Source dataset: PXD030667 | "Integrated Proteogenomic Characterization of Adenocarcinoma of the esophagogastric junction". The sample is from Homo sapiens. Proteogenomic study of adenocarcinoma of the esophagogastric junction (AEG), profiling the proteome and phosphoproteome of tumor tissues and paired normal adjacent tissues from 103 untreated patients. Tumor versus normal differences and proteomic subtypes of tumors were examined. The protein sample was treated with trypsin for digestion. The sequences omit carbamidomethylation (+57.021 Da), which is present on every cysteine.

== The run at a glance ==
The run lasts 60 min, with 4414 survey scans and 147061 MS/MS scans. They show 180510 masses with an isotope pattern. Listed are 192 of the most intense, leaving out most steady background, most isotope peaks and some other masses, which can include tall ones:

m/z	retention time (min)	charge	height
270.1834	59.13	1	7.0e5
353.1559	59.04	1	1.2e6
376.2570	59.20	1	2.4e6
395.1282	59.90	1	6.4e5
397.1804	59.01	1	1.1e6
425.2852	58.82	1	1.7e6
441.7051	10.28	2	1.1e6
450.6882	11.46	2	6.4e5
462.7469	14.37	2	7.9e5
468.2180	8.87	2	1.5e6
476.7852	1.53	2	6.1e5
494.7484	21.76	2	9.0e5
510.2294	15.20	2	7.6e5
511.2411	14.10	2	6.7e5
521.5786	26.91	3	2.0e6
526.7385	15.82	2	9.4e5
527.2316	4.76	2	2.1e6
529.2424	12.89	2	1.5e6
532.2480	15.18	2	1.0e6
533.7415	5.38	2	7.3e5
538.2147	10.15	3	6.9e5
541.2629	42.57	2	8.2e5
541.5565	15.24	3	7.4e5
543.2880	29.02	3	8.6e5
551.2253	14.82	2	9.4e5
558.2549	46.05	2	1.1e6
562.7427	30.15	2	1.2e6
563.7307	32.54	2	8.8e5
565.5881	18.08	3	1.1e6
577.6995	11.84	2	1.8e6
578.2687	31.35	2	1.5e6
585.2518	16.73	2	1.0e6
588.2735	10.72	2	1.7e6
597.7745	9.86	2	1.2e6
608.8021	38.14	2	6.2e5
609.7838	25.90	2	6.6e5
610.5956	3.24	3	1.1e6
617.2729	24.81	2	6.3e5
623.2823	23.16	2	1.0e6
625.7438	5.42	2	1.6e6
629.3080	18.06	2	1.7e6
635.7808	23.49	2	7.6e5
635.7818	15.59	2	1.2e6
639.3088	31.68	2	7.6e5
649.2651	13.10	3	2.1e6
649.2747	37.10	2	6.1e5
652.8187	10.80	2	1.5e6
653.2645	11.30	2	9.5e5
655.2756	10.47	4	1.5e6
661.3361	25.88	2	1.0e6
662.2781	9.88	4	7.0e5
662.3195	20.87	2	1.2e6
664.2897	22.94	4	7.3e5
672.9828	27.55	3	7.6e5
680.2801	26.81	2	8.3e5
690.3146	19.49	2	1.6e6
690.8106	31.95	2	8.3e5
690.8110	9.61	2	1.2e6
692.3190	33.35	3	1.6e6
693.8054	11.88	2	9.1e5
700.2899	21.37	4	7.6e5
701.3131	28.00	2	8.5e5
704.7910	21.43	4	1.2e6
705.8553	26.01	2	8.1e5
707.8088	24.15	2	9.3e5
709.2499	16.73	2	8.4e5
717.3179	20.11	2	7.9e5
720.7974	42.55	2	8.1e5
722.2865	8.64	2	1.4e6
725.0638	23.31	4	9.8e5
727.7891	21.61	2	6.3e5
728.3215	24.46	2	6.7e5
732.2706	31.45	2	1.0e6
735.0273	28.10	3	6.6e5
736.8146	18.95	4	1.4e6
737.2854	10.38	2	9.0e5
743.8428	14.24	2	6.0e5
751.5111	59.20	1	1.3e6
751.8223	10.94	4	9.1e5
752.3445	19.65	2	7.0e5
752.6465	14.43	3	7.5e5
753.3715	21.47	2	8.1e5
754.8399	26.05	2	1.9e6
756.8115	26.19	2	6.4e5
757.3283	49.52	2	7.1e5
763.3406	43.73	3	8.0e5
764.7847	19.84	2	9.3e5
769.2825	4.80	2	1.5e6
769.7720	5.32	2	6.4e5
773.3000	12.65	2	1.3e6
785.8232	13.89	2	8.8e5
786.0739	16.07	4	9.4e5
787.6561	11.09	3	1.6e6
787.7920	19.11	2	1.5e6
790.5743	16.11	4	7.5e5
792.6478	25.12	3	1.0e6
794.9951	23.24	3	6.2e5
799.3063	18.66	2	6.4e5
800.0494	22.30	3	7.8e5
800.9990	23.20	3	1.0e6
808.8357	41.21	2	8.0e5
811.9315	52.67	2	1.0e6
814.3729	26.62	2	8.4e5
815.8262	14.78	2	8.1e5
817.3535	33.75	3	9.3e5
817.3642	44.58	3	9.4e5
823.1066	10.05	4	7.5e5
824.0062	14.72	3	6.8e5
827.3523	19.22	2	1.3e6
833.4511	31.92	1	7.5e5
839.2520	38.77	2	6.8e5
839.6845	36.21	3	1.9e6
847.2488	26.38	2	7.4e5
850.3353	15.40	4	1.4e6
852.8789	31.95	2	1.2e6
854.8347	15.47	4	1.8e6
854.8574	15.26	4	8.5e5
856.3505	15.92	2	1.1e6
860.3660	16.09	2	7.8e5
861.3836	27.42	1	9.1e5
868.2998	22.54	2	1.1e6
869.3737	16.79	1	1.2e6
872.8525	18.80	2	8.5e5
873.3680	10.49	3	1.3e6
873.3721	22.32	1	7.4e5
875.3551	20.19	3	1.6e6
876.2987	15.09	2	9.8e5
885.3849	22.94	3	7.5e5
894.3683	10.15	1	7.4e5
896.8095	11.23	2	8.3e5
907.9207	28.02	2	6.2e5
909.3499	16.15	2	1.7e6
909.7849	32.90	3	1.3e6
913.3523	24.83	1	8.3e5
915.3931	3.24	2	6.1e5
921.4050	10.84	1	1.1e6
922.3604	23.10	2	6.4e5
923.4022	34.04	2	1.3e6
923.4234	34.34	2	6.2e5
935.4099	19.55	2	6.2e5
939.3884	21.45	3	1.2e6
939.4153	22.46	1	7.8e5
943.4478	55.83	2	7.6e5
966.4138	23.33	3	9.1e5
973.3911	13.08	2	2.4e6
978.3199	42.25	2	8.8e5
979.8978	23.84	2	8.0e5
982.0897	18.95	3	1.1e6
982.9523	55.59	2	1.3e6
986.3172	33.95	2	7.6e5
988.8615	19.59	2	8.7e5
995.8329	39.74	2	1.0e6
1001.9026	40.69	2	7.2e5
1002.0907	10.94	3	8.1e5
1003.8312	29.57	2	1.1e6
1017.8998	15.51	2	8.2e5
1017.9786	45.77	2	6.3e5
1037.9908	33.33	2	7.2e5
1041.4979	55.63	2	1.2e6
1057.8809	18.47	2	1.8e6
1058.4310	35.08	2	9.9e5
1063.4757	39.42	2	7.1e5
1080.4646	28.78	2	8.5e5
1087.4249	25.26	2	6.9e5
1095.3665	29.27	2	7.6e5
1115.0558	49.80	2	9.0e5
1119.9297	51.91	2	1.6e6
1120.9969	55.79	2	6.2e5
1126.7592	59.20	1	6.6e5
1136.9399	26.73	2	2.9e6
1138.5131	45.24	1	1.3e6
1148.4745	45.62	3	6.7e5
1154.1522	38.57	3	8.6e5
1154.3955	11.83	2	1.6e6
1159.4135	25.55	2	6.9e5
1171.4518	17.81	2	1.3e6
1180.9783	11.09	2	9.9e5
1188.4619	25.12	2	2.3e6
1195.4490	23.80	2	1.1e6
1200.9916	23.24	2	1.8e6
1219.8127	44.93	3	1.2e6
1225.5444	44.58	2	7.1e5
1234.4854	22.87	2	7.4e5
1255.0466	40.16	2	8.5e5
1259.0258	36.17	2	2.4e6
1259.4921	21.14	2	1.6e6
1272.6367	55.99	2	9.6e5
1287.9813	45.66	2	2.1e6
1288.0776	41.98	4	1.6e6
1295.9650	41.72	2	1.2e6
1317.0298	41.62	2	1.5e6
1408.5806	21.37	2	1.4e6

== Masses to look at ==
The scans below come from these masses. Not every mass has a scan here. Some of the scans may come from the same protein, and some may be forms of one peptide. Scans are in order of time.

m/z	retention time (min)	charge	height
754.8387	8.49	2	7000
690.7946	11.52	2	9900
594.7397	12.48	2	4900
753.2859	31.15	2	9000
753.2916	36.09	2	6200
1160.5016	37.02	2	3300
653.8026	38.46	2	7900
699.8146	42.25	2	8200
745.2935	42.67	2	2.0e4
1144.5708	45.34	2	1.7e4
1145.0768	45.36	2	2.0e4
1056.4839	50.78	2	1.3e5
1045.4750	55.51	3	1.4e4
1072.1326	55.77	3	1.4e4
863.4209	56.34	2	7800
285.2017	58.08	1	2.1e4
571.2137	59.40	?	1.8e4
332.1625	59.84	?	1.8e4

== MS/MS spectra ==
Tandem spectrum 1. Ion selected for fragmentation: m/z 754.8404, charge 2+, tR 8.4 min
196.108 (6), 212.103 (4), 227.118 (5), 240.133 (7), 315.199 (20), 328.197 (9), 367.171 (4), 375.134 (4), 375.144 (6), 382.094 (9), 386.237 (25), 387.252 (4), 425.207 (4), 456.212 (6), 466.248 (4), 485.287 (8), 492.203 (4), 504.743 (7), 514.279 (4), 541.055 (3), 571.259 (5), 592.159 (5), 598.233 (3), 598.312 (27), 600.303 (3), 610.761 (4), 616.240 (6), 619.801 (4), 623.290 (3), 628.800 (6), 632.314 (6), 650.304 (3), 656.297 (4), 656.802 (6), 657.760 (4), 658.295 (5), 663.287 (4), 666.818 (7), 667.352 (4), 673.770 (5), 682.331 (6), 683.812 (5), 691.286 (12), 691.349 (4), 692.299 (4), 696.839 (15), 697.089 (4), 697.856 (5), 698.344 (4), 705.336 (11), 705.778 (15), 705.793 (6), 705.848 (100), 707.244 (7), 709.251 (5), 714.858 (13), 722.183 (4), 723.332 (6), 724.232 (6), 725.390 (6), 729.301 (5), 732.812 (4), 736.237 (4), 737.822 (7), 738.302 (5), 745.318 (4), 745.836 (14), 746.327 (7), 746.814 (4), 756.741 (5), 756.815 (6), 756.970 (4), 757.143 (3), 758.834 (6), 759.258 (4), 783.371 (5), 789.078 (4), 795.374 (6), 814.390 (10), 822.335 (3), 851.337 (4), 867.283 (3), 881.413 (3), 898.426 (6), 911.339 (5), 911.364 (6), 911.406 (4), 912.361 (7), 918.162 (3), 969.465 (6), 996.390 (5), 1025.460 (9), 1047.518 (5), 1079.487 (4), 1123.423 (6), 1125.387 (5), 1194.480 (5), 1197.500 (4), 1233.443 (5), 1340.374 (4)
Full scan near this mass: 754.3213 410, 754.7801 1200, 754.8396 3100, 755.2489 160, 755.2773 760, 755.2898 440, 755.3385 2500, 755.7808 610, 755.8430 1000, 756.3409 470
Possible identities:
#1 KGAANASGSS[Phospho]PDAPAK	70%
#2 KGAANASGS[Phospho]SPDAPAK	25%
The site of the modification is ambiguous.
Fragment annotation (top candidate):
* 240.133 = b3-NH3
* 315.199 = y3
* 328.197 = b4
* 386.237 = y4
* 425.207 = b5-NH3
* 598.312 = y6
* 600.303 = b7
* 667.352 = y7-H3PO4
* 705.848 = precursor-H3PO4(2+)
* 745.836 = precursor-H2O(2+)
* 746.327 = precursor-NH3(2+)
* 898.426 = y10-H3PO4
* 911.364 = b10
* 969.465 = y11-H3PO4
* 996.390 = y10
* 1025.460 = b12-H3PO4
* 1123.423 = b12
* 1194.480 = b13

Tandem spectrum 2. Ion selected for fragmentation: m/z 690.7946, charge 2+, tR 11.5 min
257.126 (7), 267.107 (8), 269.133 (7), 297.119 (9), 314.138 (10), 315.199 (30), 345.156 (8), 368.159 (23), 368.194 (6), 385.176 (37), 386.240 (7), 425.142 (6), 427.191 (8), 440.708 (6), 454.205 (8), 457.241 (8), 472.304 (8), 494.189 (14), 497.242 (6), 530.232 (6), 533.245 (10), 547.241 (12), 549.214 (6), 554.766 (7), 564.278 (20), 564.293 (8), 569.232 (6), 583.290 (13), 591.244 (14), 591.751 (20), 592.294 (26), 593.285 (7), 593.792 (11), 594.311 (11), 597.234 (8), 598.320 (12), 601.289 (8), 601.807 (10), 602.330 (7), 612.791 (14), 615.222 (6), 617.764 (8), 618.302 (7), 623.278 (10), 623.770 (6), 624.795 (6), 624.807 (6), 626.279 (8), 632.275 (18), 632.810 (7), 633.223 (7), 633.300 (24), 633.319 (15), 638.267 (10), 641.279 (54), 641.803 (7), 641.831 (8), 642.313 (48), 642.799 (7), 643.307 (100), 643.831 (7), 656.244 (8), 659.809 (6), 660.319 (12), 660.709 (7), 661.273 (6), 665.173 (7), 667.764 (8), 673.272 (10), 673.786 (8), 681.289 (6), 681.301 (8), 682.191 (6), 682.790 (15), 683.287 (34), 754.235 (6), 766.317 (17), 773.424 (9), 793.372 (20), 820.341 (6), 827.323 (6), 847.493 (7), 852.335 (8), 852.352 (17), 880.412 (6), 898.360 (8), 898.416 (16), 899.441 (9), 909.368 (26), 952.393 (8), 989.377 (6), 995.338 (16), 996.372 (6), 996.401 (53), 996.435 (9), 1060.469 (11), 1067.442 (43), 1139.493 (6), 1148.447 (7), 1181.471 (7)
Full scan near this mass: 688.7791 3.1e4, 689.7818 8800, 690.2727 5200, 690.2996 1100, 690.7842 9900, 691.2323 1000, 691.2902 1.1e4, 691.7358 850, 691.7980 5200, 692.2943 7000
Possible identities:
#1 GAANASGSS[Phospho]PDAPAK	75%
#2 GAANASGS[Phospho]SPDAPAK	25%
The site of the modification is ambiguous.
Fragment annotation (top candidate):
* 257.126 = int. AAN
* 297.119 = b4-NH3
* 315.199 = y3
* 368.159 = b5-NH3
* 385.176 = b5
* 386.240 = y4
* 454.205 = b6-H2O
* 591.244 = y12(2+)
* 591.751 = y12(2+) 13C
* 598.320 = y6
* 617.764 = y13-H2O(2+)
* 641.803 = precursor-H3PO4(2+)
* 852.352 = y8
* 898.416 = y10-H3PO4
* 909.368 = y9
* 995.338 = b11
* 996.401 = y10
* 1067.442 = y11
* 1181.471 = y12

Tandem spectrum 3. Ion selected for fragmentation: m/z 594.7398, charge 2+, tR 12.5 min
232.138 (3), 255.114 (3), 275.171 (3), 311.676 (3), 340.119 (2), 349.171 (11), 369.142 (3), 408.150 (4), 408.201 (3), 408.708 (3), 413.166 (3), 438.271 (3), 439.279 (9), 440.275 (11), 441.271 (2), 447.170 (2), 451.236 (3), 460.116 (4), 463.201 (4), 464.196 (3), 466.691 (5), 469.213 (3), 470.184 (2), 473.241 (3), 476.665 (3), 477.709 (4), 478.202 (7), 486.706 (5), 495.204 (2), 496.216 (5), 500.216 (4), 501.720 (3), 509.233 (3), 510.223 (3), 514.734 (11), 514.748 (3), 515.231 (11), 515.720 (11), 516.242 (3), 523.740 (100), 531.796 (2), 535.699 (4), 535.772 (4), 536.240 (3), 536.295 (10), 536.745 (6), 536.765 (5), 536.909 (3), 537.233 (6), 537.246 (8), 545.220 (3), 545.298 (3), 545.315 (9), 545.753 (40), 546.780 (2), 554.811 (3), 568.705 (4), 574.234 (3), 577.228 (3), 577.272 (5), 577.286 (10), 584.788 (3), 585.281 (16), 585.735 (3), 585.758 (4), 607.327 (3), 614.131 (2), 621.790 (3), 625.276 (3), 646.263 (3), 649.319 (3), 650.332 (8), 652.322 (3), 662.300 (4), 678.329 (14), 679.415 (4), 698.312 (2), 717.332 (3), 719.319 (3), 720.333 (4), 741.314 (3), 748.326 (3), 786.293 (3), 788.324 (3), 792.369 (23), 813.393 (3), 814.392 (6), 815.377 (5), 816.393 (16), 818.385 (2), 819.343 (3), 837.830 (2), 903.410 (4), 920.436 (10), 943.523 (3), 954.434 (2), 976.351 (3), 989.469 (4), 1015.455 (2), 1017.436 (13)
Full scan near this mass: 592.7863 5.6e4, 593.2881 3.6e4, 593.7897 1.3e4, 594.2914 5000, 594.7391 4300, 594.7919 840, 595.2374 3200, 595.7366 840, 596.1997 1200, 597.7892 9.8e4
Possible identities:
#1 TS[Phospho]QNTLDSDK	70%
#2 T[Phospho]SQNTLDSDK	25%
The site of the modification is ambiguous.
Fragment annotation (top candidate):
* 349.171 = y3
* 447.170 = y4-NH3
* 464.196 = y4
* 535.699 = y9-NH3(2+)
* 545.753 = precursor-H3PO4(2+)
* 577.286 = y5
* 585.735 = precursor-H2O(2+)
* 678.329 = y6
* 792.369 = y7
* 903.410 = y8-NH3
* 920.436 = y8
* 989.469 = y9-H3PO4

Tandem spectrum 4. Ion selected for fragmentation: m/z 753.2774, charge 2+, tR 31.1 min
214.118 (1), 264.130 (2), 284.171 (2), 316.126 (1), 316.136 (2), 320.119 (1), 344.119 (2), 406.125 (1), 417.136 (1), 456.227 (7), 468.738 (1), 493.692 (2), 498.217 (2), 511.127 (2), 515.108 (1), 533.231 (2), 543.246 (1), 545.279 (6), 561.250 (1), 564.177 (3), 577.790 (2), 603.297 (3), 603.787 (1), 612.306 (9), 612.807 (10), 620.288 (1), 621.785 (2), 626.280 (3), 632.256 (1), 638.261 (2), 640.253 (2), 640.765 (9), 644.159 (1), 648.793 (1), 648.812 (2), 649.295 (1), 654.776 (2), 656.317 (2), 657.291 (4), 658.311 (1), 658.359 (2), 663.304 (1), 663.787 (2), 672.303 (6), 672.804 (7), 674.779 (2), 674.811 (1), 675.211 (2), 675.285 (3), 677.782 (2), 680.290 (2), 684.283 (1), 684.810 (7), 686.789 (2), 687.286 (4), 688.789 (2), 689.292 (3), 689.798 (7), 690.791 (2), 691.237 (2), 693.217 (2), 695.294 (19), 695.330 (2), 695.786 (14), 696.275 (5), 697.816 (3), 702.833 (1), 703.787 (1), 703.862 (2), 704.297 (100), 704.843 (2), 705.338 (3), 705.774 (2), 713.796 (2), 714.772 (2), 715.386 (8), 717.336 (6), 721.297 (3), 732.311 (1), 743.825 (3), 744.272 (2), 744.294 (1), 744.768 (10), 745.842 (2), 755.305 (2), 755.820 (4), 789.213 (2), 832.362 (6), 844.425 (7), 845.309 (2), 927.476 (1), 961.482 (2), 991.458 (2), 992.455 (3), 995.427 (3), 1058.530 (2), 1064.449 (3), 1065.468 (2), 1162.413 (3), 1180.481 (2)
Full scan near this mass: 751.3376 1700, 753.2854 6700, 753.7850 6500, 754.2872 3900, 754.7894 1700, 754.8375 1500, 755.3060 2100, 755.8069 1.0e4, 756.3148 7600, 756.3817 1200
Possible identities:
#1 S[Phospho]SMEM[Oxidation]EGIFNHK	60%
#2 SS[Phospho]MEM[Oxidation]EGIFNHK	25%
The site of the modification is ambiguous.
Fragment annotation (top candidate):
* 284.171 = y2
* 406.125 = int. EM[Oxidation]E
* 417.136 = b4-H3PO4
* 515.108 = b4
* 545.279 = y4
* 564.177 = b5-H3PO4
* 626.280 = y10(2+)
* 658.359 = y5
* 693.217 = b6-H3PO4
* 704.297 = precursor-H3PO4(2+)
* 715.386 = y6
* 744.294 = precursor-H2O(2+)
* 744.768 = precursor-NH3(2+)
* 844.425 = y7
* 991.458 = y8
* 992.455 = y8 13C

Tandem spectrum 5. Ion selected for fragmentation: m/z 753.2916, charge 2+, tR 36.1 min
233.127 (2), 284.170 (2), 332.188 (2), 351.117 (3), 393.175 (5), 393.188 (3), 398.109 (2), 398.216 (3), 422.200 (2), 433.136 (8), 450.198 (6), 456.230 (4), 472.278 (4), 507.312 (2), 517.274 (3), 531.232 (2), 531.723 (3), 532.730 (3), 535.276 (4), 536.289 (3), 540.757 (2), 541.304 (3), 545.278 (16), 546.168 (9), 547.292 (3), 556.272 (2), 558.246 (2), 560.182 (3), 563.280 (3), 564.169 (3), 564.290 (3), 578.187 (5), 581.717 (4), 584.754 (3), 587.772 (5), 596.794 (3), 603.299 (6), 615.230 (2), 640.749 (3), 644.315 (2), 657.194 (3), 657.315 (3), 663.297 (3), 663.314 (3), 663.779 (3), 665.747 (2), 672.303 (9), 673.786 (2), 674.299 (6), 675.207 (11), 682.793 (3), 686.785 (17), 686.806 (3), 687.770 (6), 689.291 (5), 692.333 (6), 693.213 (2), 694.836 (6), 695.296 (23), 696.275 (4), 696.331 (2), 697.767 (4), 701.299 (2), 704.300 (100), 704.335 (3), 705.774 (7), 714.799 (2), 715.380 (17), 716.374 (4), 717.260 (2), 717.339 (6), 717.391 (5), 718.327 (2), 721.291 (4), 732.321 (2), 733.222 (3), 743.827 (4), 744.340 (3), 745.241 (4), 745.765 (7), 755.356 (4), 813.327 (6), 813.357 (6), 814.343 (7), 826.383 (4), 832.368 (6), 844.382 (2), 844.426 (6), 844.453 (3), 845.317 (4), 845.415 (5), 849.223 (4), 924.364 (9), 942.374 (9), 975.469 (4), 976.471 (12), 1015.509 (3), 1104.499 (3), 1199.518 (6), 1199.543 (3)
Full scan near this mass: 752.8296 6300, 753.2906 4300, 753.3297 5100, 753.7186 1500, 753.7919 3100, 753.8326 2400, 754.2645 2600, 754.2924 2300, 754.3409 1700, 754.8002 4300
Possible identities:
#1 S[Phospho]SM[Oxidation]EMEGIFNHK	70%
#2 SS[Phospho]M[Oxidation]EMEGIFNHK	25%
The site of the modification is ambiguous.
Fragment annotation (top candidate):
* 284.170 = y2
* 398.216 = y3
* 433.136 = b4-H3PO4
* 545.278 = y4
* 564.169 = b5-H3PO4
* 693.213 = b6-H3PO4
* 704.300 = precursor-H3PO4(2+)
* 715.380 = y6
* 721.291 = precursor-CH4SO(2+)
* 844.426 = y7
* 975.469 = y8
* 1104.499 = y9

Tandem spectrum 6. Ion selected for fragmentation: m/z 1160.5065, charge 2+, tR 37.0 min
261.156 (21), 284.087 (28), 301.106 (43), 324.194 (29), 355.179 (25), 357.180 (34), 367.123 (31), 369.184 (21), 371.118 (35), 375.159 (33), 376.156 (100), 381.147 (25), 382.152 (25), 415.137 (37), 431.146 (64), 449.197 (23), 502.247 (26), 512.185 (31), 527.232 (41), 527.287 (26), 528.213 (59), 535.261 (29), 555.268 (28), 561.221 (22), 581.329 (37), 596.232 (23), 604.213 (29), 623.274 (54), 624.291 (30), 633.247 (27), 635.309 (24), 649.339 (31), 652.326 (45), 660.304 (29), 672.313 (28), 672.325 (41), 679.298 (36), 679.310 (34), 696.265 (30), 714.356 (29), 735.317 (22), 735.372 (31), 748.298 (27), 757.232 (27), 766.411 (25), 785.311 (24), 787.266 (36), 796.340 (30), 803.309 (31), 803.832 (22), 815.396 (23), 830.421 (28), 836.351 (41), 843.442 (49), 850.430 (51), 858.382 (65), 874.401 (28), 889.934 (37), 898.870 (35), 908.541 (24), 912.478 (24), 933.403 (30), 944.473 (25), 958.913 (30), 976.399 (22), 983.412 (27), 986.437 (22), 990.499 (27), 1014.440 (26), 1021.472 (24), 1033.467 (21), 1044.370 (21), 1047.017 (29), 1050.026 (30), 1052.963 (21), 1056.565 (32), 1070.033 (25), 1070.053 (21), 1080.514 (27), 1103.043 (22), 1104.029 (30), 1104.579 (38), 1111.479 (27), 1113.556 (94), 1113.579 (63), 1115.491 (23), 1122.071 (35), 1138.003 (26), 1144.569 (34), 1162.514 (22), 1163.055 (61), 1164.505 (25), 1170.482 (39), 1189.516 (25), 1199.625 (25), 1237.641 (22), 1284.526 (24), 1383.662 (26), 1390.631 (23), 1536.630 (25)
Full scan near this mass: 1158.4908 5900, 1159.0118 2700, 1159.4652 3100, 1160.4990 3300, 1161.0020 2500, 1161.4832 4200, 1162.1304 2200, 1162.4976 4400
Possible identities: not identified

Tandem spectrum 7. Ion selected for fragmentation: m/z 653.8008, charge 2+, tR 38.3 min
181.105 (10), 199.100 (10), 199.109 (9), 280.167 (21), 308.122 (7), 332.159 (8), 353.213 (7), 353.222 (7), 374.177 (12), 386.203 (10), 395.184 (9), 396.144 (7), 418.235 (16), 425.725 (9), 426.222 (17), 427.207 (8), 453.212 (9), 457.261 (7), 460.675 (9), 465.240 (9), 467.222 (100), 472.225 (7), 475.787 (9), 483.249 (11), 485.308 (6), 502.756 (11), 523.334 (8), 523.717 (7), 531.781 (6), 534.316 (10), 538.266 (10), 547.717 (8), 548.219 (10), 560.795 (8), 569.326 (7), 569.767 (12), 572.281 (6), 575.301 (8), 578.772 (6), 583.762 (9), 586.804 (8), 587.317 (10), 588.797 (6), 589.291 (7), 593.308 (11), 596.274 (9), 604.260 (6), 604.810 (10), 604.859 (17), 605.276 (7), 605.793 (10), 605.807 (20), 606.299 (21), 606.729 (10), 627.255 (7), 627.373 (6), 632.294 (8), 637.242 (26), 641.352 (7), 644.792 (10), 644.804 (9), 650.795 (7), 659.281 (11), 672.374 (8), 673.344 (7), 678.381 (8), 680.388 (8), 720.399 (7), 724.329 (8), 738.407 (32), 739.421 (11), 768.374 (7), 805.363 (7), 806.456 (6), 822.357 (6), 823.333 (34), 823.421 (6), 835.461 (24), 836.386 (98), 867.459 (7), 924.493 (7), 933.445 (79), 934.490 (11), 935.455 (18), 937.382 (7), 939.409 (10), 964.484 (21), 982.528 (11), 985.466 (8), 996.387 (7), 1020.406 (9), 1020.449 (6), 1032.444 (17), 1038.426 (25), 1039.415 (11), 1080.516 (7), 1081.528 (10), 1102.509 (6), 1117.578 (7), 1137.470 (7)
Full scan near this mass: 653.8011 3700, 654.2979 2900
Possible identities:
#1 EPFPPSS[Phospho]PLQK	80%
#2 EPFPPS[Phospho]SPLQK	15%
The site of the modification is ambiguous.
Fragment annotation (top candidate):
* 199.109 = a2
* 374.177 = b3
* 418.235 = y8-H3PO4(2+)
* 453.212 = b4-H2O
* 467.222 = y8(2+)
* 485.308 = y4
* 589.291 = y10(2+)
* 604.810 = precursor-H3PO4(2+)
* 641.352 = y6-H3PO4
* 644.804 = precursor-H2O(2+)
* 659.281 = int. PPSS[Phospho]PL
* 724.329 = b7-H3PO4
* 738.407 = y7-H3PO4
* 835.461 = y8-H3PO4
* 836.386 = y7
* 933.445 = y8
* 982.528 = y9-H3PO4
* 1032.444 = b9
* 1080.516 = y9

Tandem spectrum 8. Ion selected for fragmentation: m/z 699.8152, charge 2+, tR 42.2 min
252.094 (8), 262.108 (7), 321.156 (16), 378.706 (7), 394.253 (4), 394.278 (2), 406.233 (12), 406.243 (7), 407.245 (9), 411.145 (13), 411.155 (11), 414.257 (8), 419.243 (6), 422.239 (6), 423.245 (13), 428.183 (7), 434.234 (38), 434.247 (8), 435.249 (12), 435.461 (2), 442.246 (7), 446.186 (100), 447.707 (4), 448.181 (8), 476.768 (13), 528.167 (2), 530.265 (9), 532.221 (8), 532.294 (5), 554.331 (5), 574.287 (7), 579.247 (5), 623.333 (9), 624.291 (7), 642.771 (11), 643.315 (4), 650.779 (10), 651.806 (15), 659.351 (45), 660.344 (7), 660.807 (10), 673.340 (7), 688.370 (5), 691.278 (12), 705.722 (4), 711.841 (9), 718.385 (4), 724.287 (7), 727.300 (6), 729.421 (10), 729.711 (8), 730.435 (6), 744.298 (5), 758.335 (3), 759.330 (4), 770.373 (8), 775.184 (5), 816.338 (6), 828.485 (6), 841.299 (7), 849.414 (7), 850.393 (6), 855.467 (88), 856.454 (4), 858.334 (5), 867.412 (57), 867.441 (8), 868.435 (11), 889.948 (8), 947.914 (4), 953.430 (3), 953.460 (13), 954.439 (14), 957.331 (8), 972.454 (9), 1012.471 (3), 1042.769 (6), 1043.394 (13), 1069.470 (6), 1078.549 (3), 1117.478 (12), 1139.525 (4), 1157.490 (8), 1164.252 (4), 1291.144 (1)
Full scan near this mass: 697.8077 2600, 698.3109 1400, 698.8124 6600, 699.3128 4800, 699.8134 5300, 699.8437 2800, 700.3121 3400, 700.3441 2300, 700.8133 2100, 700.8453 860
Possible identities:
#1 GS[Phospho]PPLPAGPVPSQD	85%
Fragment annotation:
* 262.108 = y2
* 321.156 = b4-H3PO4
* 428.183 = y4-H2O
* 434.234 = b5-H3PO4
* 446.186 = y4
* 532.221 = b5
* 624.291 = y6-H2O
* 659.351 = b8-H3PO4
* 770.373 = y8
* 849.414 = y9-H2O
* 850.393 = y9-NH3
* 855.467 = b10-H3PO4
* 867.412 = y9
* 953.460 = b10

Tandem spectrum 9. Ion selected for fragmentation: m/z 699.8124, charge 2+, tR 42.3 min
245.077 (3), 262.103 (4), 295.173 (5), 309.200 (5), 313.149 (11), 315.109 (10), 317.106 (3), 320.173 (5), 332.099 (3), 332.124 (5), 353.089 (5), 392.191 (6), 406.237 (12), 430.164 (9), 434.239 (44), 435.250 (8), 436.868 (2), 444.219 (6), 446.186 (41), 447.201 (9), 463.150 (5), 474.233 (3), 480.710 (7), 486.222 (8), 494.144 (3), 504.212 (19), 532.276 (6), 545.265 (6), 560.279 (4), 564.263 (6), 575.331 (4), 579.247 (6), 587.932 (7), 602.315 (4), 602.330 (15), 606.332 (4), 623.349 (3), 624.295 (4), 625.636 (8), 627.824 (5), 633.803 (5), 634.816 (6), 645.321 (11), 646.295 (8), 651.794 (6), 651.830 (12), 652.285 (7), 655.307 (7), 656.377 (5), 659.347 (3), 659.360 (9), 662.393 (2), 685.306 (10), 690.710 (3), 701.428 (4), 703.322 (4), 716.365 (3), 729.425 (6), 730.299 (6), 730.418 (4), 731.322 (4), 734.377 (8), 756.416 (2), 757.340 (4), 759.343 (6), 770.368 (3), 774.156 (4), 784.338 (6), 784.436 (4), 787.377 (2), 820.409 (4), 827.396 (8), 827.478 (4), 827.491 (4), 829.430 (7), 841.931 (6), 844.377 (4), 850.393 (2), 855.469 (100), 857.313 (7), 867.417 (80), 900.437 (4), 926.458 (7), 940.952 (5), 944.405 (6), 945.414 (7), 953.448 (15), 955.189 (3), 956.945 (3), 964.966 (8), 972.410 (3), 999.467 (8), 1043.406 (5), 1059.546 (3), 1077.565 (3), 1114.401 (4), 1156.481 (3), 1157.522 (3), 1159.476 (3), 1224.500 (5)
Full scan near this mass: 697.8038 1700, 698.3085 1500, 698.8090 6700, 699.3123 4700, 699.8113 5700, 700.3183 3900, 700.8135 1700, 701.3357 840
Same precursor as scan 8 and at about the same time. Shared peaks include that scan's b10, y2, y4, y8 and y9.
Possible identities:
#1 GS[Phospho]PPLPAGPVPSQD	99%
Fragment annotation:
* 245.077 = y2-NH3
* 262.103 = y2
* 313.149 = int. PSQ
* 434.239 = b5-H3PO4
* 446.186 = y4
* 545.265 = y5
* 602.330 = b7-H3PO4
* 624.295 = y6-H2O
* 659.347 = b8-H3PO4
* 756.416 = b9-H3PO4
* 757.340 = b8
* 770.368 = y8
* 850.393 = y9-NH3
* 855.469 = b10-H3PO4
* 867.417 = y9
* 953.448 = b10
* 1059.546 = y11-H2O
* 1077.565 = y11

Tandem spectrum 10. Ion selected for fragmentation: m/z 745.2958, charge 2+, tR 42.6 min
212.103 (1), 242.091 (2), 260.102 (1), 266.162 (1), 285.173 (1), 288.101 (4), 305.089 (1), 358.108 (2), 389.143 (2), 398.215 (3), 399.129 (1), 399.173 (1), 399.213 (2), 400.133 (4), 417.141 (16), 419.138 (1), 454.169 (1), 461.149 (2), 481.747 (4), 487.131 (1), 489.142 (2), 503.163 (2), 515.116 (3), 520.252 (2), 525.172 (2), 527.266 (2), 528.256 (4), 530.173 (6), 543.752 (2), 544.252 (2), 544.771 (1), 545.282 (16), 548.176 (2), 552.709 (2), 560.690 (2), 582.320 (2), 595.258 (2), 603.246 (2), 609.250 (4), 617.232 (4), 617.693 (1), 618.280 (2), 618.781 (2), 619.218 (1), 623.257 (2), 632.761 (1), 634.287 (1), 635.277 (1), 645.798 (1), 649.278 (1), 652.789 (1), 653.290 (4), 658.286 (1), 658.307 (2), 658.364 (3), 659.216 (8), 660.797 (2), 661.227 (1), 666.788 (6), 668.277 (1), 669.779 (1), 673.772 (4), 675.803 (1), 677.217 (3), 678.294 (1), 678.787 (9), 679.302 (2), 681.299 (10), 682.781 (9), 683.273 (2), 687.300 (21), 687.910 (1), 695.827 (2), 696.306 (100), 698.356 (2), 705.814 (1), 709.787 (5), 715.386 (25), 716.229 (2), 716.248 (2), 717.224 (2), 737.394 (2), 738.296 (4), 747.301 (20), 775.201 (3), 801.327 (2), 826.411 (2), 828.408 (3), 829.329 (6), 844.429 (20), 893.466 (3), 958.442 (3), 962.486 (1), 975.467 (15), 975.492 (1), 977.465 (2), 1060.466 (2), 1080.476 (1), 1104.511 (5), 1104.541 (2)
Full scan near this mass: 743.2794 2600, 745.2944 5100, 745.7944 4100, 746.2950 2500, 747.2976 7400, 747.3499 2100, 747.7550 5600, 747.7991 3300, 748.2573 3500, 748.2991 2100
Possible identities:
#1 SS[Phospho]MEMEGIFNHK	85%
#2 S[Phospho]SMEMEGIFNHK	10%
The site of the modification is ambiguous.
Fragment annotation (top candidate):
* 266.162 = y2-H2O
* 288.101 = b3-H3PO4
* 398.215 = y3
* 417.141 = b4-H3PO4
* 515.116 = b4
* 528.256 = y4-NH3
* 543.752 = y9-H2O(2+)
* 544.252 = y9-H2O(2+) 13C
* 545.282 = y4
* 618.280 = y10(2+)
* 618.781 = y10(2+) 13C
* 623.257 = b11-H3PO4(2+)
* 652.789 = y11-H3PO4(2+)
* 658.364 = y5
* 696.306 = precursor-H3PO4(2+)
* 698.356 = y6-NH3
* 715.386 = y6
* 775.201 = b6
* 826.411 = y7-H2O
* 844.429 = y7
* 958.442 = y8-NH3
* 975.467 = y8
* 1104.511 = y9

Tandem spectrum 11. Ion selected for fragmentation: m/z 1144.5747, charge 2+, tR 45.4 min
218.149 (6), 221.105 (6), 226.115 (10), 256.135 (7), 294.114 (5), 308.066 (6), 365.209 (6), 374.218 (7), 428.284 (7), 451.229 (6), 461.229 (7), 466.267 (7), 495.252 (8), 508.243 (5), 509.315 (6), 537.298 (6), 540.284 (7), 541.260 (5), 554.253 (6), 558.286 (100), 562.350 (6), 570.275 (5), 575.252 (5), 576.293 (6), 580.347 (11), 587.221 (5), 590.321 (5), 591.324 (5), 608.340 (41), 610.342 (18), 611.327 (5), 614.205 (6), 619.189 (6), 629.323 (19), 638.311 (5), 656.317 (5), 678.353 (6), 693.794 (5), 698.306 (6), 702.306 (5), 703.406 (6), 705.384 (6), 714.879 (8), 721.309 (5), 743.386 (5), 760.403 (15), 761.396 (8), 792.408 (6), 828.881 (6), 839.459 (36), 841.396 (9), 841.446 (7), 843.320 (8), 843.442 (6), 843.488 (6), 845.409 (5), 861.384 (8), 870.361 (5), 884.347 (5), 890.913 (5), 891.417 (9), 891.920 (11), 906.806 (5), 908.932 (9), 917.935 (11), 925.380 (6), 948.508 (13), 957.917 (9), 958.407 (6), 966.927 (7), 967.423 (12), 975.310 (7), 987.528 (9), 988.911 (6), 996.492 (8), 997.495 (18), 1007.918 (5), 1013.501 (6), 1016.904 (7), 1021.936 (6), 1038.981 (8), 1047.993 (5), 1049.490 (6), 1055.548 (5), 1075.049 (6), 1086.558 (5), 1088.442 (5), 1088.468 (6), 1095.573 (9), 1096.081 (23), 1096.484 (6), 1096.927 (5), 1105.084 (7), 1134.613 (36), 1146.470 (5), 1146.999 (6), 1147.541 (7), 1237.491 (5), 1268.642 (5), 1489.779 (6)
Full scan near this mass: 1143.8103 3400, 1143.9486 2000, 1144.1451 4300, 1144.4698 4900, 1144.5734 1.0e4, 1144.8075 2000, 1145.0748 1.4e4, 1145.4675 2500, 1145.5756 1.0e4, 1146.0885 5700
Possible identities:
#1 GPAAPLTPGPQS[Phospho]PPTPLAPGQEK	99%
Fragment annotation:
* 226.115 = b3
* 461.229 = y4
* 466.267 = int. PLTPG
* 540.284 = y5-H2O
* 541.260 = y5-NH3
* 558.286 = y5
* 587.221 = int. PQS[Phospho]PP
* 590.321 = b7-H2O
* 608.340 = b7
* 611.327 = y6-H2O
* 629.323 = y6
* 705.384 = b8
* 714.879 = y14-H3PO4(2+)
* 743.386 = y15-H3PO4(2+)
* 839.459 = y8
* 841.446 = b10-H2O
* 891.417 = y17(2+)
* 891.920 = y17(2+) 13C
* 987.528 = b11
* 996.492 = y19(2+)
* 1095.573 = precursor-H3PO4(2+)
* 1096.081 = precursor-H3PO4(2+) 13C
* 1134.613 = y11

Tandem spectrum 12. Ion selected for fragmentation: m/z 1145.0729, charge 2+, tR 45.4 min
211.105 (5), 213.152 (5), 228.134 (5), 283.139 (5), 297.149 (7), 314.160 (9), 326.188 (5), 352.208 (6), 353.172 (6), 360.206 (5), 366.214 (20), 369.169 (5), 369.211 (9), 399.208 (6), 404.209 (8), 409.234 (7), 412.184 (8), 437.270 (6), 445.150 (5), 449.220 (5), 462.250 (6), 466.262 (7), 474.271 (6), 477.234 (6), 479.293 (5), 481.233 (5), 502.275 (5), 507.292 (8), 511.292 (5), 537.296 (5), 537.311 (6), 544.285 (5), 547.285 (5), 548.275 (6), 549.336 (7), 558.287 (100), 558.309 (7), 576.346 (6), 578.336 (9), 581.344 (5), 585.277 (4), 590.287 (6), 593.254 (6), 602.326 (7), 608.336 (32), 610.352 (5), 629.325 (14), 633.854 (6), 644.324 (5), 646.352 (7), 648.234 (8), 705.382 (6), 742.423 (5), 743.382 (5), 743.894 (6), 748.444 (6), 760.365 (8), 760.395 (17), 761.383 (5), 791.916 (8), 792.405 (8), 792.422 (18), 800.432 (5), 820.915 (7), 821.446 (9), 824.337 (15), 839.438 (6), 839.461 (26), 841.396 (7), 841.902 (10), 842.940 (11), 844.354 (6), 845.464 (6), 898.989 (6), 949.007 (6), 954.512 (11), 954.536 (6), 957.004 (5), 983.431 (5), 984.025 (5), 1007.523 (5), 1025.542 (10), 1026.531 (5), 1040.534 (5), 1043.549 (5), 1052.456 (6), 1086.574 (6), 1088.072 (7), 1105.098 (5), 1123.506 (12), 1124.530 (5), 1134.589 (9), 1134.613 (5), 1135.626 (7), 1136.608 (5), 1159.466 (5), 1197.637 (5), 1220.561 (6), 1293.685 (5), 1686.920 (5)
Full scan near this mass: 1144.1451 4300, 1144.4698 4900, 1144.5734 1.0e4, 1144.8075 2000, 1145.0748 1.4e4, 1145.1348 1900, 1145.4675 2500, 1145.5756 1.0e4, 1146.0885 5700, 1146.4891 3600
Possible identities:
#1 GPAAPLTPGPQS[Phospho]PPTPLAPGQEK isolated at M+1	95%
Fragment annotation:
* 283.139 = int. GPQ
* 369.211 = int. LTPG
* 404.209 = y3
* 412.184 = int. PGQE
* 466.262 = int. PLTPG
* 479.293 = a6
* 507.292 = b6
* 558.287 = y5
* 602.326 = y12-H3PO4(2+)
* 608.336 = b7
* 629.325 = y6
* 705.382 = b8
* 743.382 = y15-H3PO4(2+)
* 791.916 = y16-H3PO4(2+)
* 792.422 = y16-H3PO4(2+) 13C
* 821.446 = y8-H2O
* 839.461 = y8
* 898.989 = y18-H3PO4(2+)
* 1134.613 = y11
* 1135.626 = y11 13C

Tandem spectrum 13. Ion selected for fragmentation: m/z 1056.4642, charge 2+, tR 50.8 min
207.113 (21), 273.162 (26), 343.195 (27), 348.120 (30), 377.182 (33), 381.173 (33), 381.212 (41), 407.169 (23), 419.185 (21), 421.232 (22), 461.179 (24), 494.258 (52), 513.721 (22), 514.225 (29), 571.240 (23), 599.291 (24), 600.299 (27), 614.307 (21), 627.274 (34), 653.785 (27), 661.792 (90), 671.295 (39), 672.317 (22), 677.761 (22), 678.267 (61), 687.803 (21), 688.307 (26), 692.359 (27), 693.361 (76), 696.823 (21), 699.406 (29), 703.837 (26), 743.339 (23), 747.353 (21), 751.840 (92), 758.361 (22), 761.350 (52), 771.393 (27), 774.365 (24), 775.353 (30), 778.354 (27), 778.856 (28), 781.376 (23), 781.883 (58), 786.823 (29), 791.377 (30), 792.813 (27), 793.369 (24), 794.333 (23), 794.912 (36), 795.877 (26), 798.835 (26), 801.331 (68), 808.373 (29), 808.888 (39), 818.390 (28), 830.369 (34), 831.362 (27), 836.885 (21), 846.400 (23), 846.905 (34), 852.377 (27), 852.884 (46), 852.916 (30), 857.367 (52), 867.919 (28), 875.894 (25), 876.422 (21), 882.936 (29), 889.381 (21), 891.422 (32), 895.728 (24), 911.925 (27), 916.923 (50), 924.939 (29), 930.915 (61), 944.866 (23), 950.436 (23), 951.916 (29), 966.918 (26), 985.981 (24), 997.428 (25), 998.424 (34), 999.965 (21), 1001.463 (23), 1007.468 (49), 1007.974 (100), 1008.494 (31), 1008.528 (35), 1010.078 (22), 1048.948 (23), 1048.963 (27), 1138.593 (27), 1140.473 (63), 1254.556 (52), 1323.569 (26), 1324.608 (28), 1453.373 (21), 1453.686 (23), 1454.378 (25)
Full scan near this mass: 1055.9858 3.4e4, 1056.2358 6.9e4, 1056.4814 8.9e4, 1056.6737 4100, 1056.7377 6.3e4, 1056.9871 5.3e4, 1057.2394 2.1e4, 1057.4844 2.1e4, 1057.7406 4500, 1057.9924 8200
Possible identities:
#1 FVQDHFDHNIS[Phospho]PTIGASF	75%
Fragment annotation:
* 381.173 = y4
* 494.258 = y5
* 661.792 = b11-H3PO4(2+)
* 692.359 = y7
* 743.339 = y13(2+)
* 774.365 = b6
* 801.331 = b13-NH3(2+)
* 857.367 = b14-H2O(2+)
* 889.381 = b7
* 924.939 = b17-H3PO4(2+)
* 1007.468 = precursor-H3PO4(2+)
* 1007.974 = precursor-H3PO4(2+) 13C
* 1140.473 = b9

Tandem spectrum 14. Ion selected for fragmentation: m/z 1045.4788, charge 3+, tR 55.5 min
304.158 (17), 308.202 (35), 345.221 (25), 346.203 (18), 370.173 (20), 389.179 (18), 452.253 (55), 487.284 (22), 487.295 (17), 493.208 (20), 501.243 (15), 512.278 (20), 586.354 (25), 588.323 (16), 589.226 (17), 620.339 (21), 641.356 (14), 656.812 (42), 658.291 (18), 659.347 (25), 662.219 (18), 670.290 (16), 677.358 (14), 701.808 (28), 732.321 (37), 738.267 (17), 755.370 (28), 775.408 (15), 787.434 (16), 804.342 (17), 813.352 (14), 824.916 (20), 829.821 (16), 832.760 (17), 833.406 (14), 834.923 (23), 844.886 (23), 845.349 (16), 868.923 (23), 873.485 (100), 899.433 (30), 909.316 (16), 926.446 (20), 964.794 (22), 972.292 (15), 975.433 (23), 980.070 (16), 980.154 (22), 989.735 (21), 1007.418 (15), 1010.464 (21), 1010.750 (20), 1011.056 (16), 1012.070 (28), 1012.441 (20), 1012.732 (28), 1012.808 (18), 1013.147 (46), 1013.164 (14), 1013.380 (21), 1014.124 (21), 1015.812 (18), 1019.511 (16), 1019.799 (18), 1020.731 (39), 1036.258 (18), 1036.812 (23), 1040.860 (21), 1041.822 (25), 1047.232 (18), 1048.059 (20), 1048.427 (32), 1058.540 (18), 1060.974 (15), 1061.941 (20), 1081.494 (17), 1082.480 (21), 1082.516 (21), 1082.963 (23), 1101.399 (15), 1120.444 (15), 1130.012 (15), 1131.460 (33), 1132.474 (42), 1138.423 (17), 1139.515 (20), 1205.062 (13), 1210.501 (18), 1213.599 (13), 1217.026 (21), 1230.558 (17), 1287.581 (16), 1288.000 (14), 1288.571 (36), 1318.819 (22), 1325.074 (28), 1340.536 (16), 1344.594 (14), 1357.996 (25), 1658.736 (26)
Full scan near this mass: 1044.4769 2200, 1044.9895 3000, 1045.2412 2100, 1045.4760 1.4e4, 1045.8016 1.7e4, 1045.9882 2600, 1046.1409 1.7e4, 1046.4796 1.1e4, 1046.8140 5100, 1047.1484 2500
Possible identities:
#1 GSPPLPAGPVPSQDITLS[Phospho]S[Phospho]EEEAEVAAPTK	45%
#2 GSPPLPAGPVPSQDIT[Phospho]LSS[Phospho]EEEAEVAAPTK	25%
#3 GSPPLPAGPVPSQDIT[Phospho]LS[Phospho]SEEEAEVAAPTK	10%
The site of the modification is ambiguous.
Fragment annotation (top candidate):
* 452.253 = b5
* 487.284 = y5
* 586.354 = y6
* 620.339 = b7
* 659.347 = b8-H2O
* 677.358 = b8
* 873.485 = b10
* 1012.808 = precursor-H3PO4(3+)
* 1013.147 = precursor-H3PO4(3+) 13C
* 1082.480 = y20-H3PO4(2+)
* 1082.963 = y19(2+)
* 1131.460 = y20(2+)
* 1340.536 = y12

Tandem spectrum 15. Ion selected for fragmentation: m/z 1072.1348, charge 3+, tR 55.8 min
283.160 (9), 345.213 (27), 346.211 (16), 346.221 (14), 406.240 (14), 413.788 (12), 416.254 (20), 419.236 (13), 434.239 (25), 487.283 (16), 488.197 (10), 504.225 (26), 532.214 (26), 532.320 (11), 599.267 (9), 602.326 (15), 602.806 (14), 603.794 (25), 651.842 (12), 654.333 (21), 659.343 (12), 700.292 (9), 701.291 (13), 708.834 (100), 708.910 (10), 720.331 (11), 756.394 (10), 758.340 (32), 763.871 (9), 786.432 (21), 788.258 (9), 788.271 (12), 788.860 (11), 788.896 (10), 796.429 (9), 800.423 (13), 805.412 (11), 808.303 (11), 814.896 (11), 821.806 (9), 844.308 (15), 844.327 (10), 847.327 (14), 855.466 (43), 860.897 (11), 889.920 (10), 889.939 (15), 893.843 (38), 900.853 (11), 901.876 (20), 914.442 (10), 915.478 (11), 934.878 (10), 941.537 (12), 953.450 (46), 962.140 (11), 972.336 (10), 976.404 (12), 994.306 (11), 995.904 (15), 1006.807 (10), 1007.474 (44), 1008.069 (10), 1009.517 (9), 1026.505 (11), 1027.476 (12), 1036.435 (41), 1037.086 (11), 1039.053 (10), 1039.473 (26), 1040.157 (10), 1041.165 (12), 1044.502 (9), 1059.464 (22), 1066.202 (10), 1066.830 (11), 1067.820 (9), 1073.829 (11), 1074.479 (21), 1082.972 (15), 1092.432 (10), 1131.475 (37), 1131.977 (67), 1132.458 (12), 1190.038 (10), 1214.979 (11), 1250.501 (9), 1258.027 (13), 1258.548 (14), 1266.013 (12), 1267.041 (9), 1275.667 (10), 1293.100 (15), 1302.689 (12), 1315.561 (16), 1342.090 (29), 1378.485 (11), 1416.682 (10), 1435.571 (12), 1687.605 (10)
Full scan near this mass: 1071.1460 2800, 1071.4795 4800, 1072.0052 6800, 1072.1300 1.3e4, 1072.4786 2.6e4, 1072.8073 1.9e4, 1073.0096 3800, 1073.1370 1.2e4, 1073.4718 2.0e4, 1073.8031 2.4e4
Possible identities:
#1 GS[Phospho]PPLPAGPVPSQDITLS[Phospho]S[Phospho]EEEAEVAAPTK	30%
#2 GS[Phospho]PPLPAGPVPSQDIT[Phospho]LS[Phospho]SEEEAEVAAPTK	25%
#3 GS[Phospho]PPLPAGPVPSQDIT[Phospho]LSS[Phospho]EEEAEVAAPTK	20%
#4 GS[Phospho]PPLPAGPVPS[Phospho]QDITLS[Phospho]SEEEAEVAAPTK	5%
The site of the modification is ambiguous.
Fragment annotation (top candidate):
* 345.213 = y3
* 416.254 = y4
* 434.239 = b5-H3PO4
* 487.283 = y5
* 532.214 = b5
* 602.326 = b7-H3PO4
* 659.343 = b8-H3PO4
* 756.394 = b9-H3PO4
* 786.432 = y8
* 855.466 = b10-H3PO4
* 915.478 = y9
* 953.450 = b10
* 1026.505 = y10-H2O
* 1027.476 = y10-NH3
* 1039.473 = precursor-H3PO4(3+)
* 1044.502 = y10
* 1131.475 = y20(2+)
* 1131.977 = y20(2+) 13C
* 1258.027 = y23(2+)
* 1293.100 = y25-H3PO4(2+)
* 1342.090 = y25(2+)

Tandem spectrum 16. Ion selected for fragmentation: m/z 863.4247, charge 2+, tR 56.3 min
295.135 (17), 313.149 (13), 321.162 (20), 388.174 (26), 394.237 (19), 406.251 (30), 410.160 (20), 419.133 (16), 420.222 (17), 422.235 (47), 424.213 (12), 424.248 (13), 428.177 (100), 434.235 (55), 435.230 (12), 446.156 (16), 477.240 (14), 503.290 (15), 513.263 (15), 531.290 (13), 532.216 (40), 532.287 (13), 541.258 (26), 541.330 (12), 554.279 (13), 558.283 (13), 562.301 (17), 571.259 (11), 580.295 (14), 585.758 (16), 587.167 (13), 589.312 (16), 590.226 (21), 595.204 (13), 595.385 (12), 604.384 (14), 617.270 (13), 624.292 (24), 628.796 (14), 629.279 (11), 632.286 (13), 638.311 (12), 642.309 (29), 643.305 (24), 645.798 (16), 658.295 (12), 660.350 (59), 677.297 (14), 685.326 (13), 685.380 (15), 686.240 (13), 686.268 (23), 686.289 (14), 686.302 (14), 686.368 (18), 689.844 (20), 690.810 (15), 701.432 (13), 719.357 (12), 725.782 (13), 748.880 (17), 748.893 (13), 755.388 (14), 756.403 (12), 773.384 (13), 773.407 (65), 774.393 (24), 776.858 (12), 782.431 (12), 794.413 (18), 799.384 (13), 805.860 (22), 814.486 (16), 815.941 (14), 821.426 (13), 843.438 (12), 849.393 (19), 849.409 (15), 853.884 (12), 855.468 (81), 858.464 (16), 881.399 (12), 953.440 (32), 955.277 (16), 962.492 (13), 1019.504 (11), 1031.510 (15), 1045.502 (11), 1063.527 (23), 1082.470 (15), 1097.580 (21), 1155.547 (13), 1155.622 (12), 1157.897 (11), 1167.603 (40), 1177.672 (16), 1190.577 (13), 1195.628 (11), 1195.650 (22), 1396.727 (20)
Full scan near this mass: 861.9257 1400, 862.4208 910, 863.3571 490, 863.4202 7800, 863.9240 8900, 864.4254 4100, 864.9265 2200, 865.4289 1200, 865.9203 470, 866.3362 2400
Compared with scan 8, the neutral mass is about 327.22 Da heavier. Recurring here: scan 8's b5 and b10. Shifted by that mass: that scan's y4 to 773.407 (y7 here), y8 to 1097.580 (y11 here).
Possible identities:
#1 GS[Phospho]PPLPAGPVPSQDITL	85%
Fragment annotation:
* 313.149 = int. PSQ
* 321.162 = b4-H3PO4
* 419.133 = b4
* 428.177 = int. PSQD
* 434.235 = b5-H3PO4
* 531.290 = b6-H3PO4
* 532.216 = b5
* 541.258 = int. PSQDI
* 589.312 = y5
* 629.279 = b6
* 642.309 = int. PSQDIT
* 755.388 = y7-H2O
* 756.403 = b9-H3PO4
* 773.407 = y7
* 855.468 = b10-H3PO4
* 953.440 = b10
* 1097.580 = y11
* 1167.603 = b13-H3PO4

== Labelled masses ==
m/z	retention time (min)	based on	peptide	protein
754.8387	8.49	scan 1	KGAANASGSS[Phospho]PDAPAK (site uncertain)	TRIO
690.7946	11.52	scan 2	GAANASGSS[Phospho]PDAPAK (site uncertain)	TRIO
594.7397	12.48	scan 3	TS[Phospho]QNTLDSDK (site uncertain)	TRIO
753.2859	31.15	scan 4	S[Phospho]SMEM[Oxidation]EGIFNHK (site uncertain)	TRIO
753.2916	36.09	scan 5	S[Phospho]SM[Oxidation]EMEGIFNHK (site uncertain)	TRIO
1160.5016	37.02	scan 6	unknown	-
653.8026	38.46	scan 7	EPFPPSS[Phospho]PLQK (site uncertain)	TRIO
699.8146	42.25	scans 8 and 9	GS[Phospho]PPLPAGPVPSQD	RABL6
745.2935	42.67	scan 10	SS[Phospho]MEMEGIFNHK (site uncertain)	TRIO
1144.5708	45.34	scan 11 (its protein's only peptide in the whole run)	GPAAPLTPGPQS[Phospho]PPTPLAPGQEK	DEAF1 (rests on one peptide)
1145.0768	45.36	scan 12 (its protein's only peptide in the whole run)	GPAAPLTPGPQS[Phospho]PPTPLAPGQEK isolated at M+1	DEAF1 (rests on one peptide)
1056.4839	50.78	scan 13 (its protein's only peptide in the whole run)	FVQDHFDHNIS[Phospho]PTIGASF (uncertain)	RAB31, if the peptide is right (rests on one peptide)
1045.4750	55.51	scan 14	GSPPLPAGPVPSQDITLS[Phospho]S[Phospho]EEEAEVAAPTK (only a guess)	RABL6, if the peptide is right
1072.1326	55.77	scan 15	GS[Phospho]PPLPAGPVPSQDITLS[Phospho]S[Phospho]EEEAEVAAPTK (site uncertain)	RABL6
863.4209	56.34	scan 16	GS[Phospho]PPLPAGPVPSQDITL	RABL6
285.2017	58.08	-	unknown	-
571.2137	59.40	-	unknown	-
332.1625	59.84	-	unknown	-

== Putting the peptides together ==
- Scans 1, 2, 3, 4, 5, 7 and 10: 5 peptides of Triple functional domain protein (TRIO, O75962). These scans cover residues 1644-1653, 1723-1734, 2420-2435 and 2471-2481 of its 3097 residues.
- Scans 8, 9, 15 and 16: 3 peptides of Rab-like protein 6 (RABL6, Q3YEC7). These scans cover residues 453-482 of its 729 residues. Scan 14 may belong here too.